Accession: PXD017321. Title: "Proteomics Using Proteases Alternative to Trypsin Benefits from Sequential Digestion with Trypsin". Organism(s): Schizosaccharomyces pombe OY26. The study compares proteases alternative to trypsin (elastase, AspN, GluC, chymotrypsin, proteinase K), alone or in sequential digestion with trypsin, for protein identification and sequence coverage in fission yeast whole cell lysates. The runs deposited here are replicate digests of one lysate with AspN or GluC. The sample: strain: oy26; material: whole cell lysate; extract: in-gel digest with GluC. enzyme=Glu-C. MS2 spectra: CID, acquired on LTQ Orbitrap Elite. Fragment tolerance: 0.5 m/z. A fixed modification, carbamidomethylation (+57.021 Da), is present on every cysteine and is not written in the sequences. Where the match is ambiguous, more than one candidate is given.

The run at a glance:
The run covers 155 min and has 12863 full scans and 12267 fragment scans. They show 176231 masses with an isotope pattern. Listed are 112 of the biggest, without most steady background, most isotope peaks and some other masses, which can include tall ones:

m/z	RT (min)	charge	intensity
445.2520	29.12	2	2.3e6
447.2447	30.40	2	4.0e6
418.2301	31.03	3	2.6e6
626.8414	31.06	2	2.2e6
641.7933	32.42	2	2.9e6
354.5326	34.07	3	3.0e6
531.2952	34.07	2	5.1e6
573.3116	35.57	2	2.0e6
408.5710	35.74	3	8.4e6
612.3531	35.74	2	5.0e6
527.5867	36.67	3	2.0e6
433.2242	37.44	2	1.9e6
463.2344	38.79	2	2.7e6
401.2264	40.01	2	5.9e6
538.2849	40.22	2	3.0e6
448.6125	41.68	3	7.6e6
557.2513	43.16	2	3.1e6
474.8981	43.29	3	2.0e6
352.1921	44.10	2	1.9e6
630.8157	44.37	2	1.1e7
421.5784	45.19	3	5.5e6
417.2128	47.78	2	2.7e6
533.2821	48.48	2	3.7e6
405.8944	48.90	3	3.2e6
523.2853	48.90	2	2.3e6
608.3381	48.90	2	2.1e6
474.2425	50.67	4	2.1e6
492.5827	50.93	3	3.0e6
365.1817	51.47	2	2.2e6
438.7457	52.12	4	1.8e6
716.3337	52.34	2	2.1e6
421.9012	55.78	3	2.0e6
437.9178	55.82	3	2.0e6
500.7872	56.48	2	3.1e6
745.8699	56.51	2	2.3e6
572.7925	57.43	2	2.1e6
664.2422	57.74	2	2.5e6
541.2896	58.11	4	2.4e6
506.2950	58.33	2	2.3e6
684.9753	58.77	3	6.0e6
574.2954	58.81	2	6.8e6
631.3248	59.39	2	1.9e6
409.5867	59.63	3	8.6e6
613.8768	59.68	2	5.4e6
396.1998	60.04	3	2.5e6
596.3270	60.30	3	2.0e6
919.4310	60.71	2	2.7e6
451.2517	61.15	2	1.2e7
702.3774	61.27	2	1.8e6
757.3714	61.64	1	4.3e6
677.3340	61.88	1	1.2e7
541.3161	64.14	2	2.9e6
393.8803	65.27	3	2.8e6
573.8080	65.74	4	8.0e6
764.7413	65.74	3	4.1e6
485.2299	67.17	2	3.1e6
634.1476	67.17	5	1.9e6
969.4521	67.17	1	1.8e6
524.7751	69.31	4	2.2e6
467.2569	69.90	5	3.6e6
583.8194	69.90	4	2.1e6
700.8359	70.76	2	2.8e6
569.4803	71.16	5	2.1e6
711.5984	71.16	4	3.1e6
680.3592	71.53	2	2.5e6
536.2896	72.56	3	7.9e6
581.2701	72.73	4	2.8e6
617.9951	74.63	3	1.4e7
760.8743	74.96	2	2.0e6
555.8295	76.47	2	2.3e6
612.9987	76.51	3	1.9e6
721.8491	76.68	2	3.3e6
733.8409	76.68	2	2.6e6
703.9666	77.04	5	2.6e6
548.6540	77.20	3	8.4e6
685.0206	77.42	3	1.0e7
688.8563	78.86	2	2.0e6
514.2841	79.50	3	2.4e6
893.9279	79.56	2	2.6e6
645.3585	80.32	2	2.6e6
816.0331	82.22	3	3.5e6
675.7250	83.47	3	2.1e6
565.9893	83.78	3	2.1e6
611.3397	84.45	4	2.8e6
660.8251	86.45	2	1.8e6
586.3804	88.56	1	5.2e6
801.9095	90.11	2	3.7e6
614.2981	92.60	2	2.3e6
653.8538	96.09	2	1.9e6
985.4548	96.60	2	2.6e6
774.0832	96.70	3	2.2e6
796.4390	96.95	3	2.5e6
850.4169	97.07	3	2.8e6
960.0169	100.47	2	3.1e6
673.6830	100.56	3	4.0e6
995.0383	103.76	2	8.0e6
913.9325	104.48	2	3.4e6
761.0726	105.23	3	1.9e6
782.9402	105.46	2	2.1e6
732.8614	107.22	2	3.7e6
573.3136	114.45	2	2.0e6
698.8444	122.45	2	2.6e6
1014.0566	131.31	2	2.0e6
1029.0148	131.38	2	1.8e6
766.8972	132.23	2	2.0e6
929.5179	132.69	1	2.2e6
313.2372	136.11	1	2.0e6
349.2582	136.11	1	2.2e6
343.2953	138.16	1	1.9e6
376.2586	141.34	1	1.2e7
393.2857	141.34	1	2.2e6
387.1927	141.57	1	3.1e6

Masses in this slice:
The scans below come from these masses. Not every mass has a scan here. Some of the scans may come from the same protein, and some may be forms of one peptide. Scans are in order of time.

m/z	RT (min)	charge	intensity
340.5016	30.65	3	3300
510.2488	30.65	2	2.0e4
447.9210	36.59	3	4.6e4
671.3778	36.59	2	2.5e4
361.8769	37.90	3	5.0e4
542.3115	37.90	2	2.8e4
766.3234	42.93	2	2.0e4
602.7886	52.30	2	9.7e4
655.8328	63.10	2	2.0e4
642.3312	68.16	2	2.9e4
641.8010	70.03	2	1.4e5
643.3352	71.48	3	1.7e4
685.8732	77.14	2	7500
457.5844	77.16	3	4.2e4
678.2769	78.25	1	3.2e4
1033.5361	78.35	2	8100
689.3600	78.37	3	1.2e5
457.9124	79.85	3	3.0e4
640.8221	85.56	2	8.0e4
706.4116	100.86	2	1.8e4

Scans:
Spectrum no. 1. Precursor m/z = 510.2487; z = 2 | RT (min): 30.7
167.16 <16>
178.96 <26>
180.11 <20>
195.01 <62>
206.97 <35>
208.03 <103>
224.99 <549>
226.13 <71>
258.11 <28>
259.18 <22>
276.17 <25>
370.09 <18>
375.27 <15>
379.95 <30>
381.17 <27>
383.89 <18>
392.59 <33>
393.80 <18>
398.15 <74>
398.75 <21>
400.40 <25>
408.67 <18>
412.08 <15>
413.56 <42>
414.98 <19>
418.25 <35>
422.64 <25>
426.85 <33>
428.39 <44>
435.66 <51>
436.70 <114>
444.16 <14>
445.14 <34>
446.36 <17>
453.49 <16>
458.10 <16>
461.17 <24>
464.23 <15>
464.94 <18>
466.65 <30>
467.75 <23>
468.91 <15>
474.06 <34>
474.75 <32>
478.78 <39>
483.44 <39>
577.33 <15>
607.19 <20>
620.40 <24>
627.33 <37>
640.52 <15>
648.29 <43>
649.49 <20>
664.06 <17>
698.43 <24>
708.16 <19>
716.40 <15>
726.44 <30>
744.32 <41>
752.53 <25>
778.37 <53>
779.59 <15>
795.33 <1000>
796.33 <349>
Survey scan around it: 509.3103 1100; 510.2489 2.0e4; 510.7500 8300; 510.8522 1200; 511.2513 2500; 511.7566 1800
First choice: SHPAITHQE
Conf.: secure
From: Putative alpha,alpha-trehalose-phosphate synthase [UDP-forming] 100 kDa subunit (SPAC22F8.05, Q9UUI7)
Interpreted peaks:
206.97 b2-H2O
208.03 b2-NH3
224.99 b2
276.17 y2
436.70 b8++
607.19 b6
627.33 y5
698.43 y6
726.44 b7-H2O
744.32 b7
778.37 y7-NH3
795.33 y7
796.33 y7 isotope

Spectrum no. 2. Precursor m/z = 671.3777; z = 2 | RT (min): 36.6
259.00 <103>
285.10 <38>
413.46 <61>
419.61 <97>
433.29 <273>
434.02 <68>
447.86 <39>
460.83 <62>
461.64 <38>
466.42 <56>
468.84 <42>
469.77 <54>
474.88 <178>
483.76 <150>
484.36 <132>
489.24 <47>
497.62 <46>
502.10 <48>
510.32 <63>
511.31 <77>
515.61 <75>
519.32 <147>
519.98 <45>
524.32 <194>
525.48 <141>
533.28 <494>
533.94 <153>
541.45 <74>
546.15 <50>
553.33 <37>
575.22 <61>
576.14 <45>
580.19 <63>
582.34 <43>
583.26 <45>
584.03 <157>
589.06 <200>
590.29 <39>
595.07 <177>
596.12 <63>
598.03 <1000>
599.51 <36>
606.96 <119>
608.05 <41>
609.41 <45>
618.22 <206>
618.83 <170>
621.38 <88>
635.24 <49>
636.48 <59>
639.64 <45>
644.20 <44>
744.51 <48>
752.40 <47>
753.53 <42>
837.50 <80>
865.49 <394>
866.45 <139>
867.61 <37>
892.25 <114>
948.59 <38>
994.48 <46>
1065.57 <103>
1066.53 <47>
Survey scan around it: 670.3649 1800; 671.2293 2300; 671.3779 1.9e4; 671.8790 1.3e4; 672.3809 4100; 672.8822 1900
First choice: RKKAGGPGITVEE
Conf.: secure
From: Probable deoxyhypusine synthase (SPBC1271.04c, O94337)
Interpreted peaks:
259.00 y2-H2O
285.10 b2
433.29 b9++
466.42 b4-H2O
483.76 b10++
484.36 b4
524.32 b5-NH3
533.28 b11++
541.45 b5
580.19 b6-H2O
598.03 b12++ or b6
752.40 b8
837.50 a9
865.49 b9
866.45 b9 isotope
948.59 b10-H2O
1065.57 b11
1066.53 b11 isotope

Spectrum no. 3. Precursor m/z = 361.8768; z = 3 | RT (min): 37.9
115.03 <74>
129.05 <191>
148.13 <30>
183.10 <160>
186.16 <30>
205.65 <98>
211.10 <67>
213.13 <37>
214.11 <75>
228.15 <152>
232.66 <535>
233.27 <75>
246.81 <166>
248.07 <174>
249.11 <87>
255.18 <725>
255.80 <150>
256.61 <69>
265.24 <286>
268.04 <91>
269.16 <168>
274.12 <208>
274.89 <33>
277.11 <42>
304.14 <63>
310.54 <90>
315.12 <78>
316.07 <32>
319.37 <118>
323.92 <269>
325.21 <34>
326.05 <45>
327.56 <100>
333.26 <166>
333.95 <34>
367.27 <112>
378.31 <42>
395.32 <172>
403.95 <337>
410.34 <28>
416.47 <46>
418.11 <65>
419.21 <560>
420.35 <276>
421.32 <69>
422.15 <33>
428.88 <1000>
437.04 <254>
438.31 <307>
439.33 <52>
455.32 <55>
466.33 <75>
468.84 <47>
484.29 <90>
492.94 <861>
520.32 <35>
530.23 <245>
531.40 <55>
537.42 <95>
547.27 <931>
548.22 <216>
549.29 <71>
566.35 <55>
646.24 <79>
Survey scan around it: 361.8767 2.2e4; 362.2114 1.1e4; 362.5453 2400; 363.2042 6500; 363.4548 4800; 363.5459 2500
First choice: VKPIVQDRE
Conf.: secure
From: Probable pyruvate dehydrogenase protein X component, mitochondrial (SPCC1259.09c, O94709)
Interpreted peaks:
148.13 y1
228.15 b2
269.16 b5++
274.12 y4++
304.14 y2
323.92 y5++
325.21 b3
333.26 b6++
419.21 y3
428.88 y7++
438.31 b4
439.33 b4 isotope
468.84 b8++
492.94 y8++
537.42 b5
547.27 y4
548.22 y4 isotope
646.24 y5

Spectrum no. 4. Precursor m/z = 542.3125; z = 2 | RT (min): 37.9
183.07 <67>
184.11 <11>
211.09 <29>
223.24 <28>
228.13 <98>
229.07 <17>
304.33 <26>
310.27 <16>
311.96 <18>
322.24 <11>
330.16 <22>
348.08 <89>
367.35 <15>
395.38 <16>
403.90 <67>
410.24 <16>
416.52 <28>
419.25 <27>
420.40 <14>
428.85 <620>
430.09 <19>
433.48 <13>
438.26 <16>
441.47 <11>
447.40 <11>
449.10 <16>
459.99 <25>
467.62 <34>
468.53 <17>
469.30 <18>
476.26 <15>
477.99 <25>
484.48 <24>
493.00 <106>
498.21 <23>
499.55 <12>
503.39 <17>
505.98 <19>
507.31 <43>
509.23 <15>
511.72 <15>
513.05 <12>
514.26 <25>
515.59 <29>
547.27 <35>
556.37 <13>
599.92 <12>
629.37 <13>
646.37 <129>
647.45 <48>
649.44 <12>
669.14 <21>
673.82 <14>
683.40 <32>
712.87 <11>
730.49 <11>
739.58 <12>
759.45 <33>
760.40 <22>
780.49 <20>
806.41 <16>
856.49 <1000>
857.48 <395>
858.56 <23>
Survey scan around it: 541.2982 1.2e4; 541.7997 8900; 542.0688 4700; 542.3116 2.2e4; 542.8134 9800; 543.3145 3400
The same neutral mass as scan 3, in a different charge state and at about the same time. Recurring here: scan 3's b2, y2, y3, y4, y5, y7++ and y8++.
First choice: VKPIVQDRE
Conf.: secure
From: Probable pyruvate dehydrogenase protein X component, mitochondrial (SPCC1259.09c, O94709)
Interpreted peaks:
211.09 b2-NH3
228.13 b2
304.33 y2
419.25 y3
428.85 y7++
493.00 y8++
547.27 y4
646.37 y5
759.45 y6
856.49 y7
857.48 y7 isotope

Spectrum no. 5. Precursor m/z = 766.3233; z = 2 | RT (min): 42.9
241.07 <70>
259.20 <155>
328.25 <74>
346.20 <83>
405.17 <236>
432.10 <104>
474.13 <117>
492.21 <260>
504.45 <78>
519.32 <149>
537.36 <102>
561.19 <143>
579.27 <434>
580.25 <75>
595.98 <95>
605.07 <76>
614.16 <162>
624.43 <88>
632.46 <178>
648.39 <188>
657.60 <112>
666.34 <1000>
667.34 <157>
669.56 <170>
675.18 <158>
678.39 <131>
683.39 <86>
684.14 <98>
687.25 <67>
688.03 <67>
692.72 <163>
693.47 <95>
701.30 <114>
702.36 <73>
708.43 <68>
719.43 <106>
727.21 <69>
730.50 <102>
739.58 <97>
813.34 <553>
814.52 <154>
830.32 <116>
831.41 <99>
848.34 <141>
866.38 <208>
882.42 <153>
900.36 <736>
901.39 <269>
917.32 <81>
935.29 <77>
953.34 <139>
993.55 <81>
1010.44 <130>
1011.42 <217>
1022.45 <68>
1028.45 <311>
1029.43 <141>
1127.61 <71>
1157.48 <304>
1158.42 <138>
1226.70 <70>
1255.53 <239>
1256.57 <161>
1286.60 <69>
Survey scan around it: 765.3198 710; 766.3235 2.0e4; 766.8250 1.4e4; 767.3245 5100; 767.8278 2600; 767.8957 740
First choice: ASSEEQSFSSSKEE
Conf.: secure
From: Probable pyruvate dehydrogenase protein X component, mitochondrial (SPCC1259.09c, O94709)
Interpreted peaks:
405.17 y3
492.21 y4
561.19 y5-H2O
579.27 y5
580.25 y5 isotope
614.16 b6-H2O
666.34 y6
667.34 y6 isotope
687.25 y12++
701.30 b7-H2O
813.34 y7
814.52 y7 isotope
848.34 b8-H2O
866.38 b8
900.36 y8
901.39 y8 isotope
935.29 b9-H2O
953.34 b9
1010.44 y9-H2O
1011.42 y9-NH3
1022.45 b10-H2O
1028.45 y9
1029.43 y9 isotope
1127.61 b11
1157.48 y10
1158.42 y10 isotope
1255.53 b12
1256.57 b12 isotope
1286.60 y11

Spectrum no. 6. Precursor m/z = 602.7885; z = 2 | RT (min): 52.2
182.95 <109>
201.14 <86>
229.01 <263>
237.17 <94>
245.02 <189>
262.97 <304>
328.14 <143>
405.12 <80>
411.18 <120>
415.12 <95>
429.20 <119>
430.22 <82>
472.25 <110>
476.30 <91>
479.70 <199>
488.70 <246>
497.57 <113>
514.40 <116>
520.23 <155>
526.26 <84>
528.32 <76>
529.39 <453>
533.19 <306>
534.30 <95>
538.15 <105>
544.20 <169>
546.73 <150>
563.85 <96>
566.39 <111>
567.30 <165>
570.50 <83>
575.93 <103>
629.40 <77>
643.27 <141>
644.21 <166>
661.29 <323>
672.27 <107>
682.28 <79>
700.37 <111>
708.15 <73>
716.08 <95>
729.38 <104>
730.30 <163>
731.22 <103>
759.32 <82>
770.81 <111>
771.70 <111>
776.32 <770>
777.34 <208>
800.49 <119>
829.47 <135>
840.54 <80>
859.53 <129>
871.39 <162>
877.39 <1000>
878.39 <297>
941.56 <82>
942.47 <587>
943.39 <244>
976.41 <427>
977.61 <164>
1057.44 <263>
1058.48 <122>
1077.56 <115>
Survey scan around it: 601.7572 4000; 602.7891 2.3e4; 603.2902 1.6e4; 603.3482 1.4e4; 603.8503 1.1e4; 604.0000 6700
First choice: no confident match

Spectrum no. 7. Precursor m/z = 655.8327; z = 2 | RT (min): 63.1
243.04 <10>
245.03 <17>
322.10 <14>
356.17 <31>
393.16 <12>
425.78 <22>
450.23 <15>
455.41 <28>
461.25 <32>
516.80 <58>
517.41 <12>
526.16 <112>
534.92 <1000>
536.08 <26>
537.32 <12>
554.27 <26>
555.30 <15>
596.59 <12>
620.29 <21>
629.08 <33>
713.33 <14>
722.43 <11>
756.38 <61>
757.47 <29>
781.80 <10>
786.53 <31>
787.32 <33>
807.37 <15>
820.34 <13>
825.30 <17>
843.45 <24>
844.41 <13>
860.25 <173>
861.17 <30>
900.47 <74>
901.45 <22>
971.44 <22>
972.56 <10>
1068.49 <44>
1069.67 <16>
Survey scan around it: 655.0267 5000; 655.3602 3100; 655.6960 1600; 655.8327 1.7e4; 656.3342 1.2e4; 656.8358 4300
First choice: not identified

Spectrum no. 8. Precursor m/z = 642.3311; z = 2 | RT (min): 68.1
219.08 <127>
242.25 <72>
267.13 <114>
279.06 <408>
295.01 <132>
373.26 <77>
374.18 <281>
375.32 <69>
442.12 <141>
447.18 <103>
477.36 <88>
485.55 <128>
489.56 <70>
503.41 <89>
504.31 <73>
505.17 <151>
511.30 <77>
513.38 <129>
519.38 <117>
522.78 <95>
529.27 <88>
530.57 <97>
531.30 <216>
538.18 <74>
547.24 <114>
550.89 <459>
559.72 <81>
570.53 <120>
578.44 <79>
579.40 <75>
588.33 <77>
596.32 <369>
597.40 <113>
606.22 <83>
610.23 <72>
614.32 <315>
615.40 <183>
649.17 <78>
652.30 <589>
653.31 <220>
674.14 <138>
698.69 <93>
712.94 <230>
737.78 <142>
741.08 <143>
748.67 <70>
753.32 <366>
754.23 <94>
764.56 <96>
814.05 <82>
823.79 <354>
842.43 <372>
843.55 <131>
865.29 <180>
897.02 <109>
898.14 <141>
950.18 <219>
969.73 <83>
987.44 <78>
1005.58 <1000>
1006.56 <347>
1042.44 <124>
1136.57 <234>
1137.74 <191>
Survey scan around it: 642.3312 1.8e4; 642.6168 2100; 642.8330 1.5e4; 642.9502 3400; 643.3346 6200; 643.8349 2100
First choice: IKSTTTPLYME
Conf.: secure
From: Uncharacterized protein C14C4.04 (SPAC14C4.04, O13711)
Interpreted peaks:
242.25 b2
279.06 y2
442.12 y3
531.30 b5
538.18 y4-NH3
614.32 b6-H2O
652.30 y5
653.31 y5 isotope
753.32 y6
754.23 y6 isotope
842.43 b8
843.55 b8 isotope
987.44 b9-H2O
1005.58 b9
1006.56 b9 isotope
1042.44 y9
1136.57 b10
1137.74 b10 isotope

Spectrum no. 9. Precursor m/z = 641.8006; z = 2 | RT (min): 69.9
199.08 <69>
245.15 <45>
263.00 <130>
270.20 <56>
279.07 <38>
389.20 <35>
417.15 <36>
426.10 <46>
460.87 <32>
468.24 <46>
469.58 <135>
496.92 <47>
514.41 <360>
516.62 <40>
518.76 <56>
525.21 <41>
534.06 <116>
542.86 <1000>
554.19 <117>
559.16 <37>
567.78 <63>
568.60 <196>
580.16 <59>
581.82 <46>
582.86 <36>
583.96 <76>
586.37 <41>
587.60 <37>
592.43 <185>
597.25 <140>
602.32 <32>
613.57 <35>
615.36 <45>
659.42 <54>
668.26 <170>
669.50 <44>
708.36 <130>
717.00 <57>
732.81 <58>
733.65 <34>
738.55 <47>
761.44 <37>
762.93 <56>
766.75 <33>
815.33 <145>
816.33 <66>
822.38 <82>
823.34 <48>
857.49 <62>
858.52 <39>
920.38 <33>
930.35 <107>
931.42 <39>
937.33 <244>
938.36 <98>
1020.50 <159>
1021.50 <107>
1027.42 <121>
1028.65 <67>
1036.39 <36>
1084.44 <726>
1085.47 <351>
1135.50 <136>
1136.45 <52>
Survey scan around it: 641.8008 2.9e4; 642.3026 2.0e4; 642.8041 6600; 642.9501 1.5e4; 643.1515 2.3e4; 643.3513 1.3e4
First choice: VVGPDFNKYDE
Conf.: secure
From: Probable deoxyhypusine synthase (SPBC1271.04c, O94337)
Interpreted peaks:
199.08 b2
263.00 y2
426.10 y3
468.24 b5
514.41 y8++
542.86 y9++
554.19 y4
592.43 y10++
597.25 b6-H2O
615.36 b6
668.26 y5
815.33 y6
816.33 y6 isotope
857.49 b8
858.52 b8 isotope
930.35 y7
931.42 y7 isotope
1020.50 b9
1021.50 b9 isotope
1027.42 y8
1084.44 y9
1085.47 y9 isotope
1135.50 b10
1136.45 b10 isotope

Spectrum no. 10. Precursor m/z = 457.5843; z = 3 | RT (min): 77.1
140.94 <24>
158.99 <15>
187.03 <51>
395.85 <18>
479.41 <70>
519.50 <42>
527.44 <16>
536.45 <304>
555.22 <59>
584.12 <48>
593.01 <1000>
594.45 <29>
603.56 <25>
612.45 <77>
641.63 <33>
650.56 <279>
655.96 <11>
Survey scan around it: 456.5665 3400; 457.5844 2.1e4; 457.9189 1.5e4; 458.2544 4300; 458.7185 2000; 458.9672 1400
First choice: ADINGLRRVLDE
Conf.: secure
From: Keratin, type I cytoskeletal 10 (KRT10, P13645, Homo sapiens) (or a close relative), a common contaminant
Interpreted peaks:
187.03 b2
479.41 y8++
536.45 y9++
555.22 b10++
593.01 y10++
603.56 b11-H2O++
612.45 b11++
650.56 y11++

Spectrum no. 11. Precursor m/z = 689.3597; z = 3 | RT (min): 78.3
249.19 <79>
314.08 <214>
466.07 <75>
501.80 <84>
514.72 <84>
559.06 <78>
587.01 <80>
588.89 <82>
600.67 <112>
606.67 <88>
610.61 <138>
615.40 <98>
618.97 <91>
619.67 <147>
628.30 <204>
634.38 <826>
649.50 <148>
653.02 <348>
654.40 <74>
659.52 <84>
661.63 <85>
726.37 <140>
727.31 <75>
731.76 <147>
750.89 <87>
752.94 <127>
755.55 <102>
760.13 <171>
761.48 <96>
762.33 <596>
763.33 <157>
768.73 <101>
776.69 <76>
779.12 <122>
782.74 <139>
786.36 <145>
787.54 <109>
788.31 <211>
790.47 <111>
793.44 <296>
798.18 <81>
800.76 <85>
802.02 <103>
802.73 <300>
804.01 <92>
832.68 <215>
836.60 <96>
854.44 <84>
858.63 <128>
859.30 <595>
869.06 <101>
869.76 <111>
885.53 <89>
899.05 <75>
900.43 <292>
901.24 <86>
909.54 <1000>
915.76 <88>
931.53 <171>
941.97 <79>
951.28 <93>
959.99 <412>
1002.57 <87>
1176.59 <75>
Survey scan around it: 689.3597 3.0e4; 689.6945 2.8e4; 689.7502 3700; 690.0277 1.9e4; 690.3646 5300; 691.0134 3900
First choice: SLAKDAVFVASSKPSDLTTE
Conf.: secure
From: Probable deoxyhypusine synthase (SPBC1271.04c, O94337)
Interpreted peaks:
249.19 y2
501.80 b10++
588.89 b12++
653.02 b13++
654.40 y19-H2O+++
762.33 y7
763.33 y7 isotope
776.69 y15++
793.44 b16-H2O++
802.73 b16++
859.30 b17++
909.54 b18++
931.53 b9
959.99 b19++
1002.57 b10
1176.59 b12

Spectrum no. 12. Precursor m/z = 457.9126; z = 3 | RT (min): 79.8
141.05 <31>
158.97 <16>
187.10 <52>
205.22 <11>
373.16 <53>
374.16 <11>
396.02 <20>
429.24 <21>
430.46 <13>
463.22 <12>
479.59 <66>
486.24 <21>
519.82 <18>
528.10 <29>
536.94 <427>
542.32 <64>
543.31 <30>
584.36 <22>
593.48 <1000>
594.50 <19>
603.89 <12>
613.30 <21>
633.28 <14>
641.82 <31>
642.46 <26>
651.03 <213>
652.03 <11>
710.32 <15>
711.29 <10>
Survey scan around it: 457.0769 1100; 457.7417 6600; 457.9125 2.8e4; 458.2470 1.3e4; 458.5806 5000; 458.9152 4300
Against scan 10, the neutral mass is about 0.98 Da heavier. Shared peaks include scan 10's b2, y8++, y9++, y10++ and y11++.
First choice: ADIN[Deamidated]GLRRVLDE
Conf.: uncertain
From: Keratin, type I cytoskeletal 10 (KRT10, P13645, Homo sapiens) (or a close relative), a common contaminant, if the peptide is right
Interpreted peaks:
187.10 b2
479.59 y8++
536.94 y9++
584.36 y10-H2O++
593.48 y10++
641.82 y11-H2O++
651.03 y11++

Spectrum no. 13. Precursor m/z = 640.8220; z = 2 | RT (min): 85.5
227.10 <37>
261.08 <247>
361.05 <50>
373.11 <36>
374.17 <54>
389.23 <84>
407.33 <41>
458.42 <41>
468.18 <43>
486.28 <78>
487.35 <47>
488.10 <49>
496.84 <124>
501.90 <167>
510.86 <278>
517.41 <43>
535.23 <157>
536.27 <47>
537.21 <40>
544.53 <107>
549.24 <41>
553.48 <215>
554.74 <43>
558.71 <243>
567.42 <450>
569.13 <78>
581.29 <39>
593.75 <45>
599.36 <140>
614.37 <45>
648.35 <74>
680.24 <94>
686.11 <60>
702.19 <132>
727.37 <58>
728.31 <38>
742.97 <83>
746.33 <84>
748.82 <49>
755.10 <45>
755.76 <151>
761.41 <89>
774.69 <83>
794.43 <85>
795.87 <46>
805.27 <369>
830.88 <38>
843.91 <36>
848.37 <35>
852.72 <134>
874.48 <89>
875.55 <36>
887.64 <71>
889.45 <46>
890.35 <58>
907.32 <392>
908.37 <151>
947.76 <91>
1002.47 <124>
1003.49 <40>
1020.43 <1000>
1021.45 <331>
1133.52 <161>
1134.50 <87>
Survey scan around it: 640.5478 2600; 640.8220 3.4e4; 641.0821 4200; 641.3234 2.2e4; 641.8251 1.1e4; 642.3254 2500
First choice: GDSFKSGDILLE
Conf.: secure
From: Probable pyruvate dehydrogenase protein X component, mitochondrial (SPCC1259.09c, O94709)
Interpreted peaks:
261.08 y2
374.17 y3
510.86 b10++
535.23 b5
536.27 b5 isotope
554.74 y10++
567.42 b11++
746.33 y7
874.48 y8
875.55 y8 isotope
889.45 b9-H2O
890.35 b9-NH3
907.32 b9
908.37 b9 isotope
1002.47 b10-H2O
1020.43 b10
1021.45 y9
1133.52 b11
1134.50 b11 isotope

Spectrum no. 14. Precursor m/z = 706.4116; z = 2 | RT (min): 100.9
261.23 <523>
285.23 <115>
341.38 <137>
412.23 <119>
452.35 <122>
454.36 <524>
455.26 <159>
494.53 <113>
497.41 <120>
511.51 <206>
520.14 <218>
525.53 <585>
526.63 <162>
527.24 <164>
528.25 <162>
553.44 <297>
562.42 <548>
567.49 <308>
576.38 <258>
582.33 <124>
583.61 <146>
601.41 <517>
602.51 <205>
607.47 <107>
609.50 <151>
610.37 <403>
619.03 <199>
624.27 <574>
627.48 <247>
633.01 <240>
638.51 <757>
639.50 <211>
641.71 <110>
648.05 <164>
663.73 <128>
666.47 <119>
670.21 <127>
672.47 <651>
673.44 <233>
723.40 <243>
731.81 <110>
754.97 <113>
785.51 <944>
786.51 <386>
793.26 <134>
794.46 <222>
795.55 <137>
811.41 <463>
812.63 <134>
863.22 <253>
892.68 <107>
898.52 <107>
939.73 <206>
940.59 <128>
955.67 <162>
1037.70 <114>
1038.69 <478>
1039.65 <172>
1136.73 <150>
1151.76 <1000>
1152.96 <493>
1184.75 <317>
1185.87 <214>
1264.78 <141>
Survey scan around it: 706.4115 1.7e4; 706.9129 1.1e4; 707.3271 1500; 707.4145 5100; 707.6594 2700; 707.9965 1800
First choice: VQDNGILAKVLIE
Conf.: secure
From: Probable pyruvate dehydrogenase protein X component, mitochondrial (SPCC1259.09c, O94709)
Interpreted peaks:
261.23 y2
601.41 y5
602.51 y5 isotope
610.37 b6-NH3
627.48 b6
672.47 y6
673.44 y6 isotope
723.40 b7-NH3
785.51 y7
786.51 y7 isotope
794.46 b8-NH3
795.55 b8-NH3 isotope
811.41 b8
898.52 y8
939.73 b9
940.59 b9 isotope
955.67 y9
1038.69 b10
1039.65 b10 isotope
1151.76 b11
1152.96 b11 isotope
1184.75 y11
1185.87 y11 isotope
1264.78 b12

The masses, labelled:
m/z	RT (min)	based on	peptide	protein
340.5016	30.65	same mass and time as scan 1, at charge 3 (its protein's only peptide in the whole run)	SHPAITHQE	SPAC22F8.05 (rests on one peptide)
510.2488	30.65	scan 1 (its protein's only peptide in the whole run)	SHPAITHQE	SPAC22F8.05 (rests on one peptide)
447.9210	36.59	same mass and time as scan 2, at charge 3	RKKAGGPGITVEE	SPBC1271.04c
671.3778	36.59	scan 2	RKKAGGPGITVEE	SPBC1271.04c
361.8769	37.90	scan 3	VKPIVQDRE	SPCC1259.09c
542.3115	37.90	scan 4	VKPIVQDRE	SPCC1259.09c
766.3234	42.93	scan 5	ASSEEQSFSSSKEE	SPCC1259.09c
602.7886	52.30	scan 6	unassigned	-
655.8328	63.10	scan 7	unassigned	-
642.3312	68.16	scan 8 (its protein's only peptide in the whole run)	IKSTTTPLYME	SPAC14C4.04 (rests on one peptide)
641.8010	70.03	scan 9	VVGPDFNKYDE	SPBC1271.04c
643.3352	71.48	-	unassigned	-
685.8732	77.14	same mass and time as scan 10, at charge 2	ADINGLRRVLDE	KRT10 of Homo sapiens (or a close relative), a contaminant
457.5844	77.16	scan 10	ADINGLRRVLDE	KRT10 of Homo sapiens (or a close relative), a contaminant
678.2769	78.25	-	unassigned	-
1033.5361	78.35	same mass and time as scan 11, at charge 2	SLAKDAVFVASSKPSDLTTE	SPBC1271.04c
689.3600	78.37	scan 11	SLAKDAVFVASSKPSDLTTE	SPBC1271.04c
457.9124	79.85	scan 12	ADIN[Deamidated]GLRRVLDE (uncertain)	KRT10 of Homo sapiens (or a close relative), a contaminant, if the peptide is right
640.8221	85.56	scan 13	GDSFKSGDILLE	SPCC1259.09c
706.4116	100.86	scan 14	VQDNGILAKVLIE	SPCC1259.09c

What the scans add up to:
- Scans 2, 9 and 11: 3 peptides of Probable deoxyhypusine synthase (SPBC1271.04c, O94337). These scans cover residues 4-47 of its 350 residues.
- Scans 3, 4, 5, 13 and 14: 4 peptides of Probable pyruvate dehydrogenase protein X component, mitochondrial (SPCC1259.09c, O94709). These scans cover residues 60-71, 83-95 and 126-148 of its 456 residues.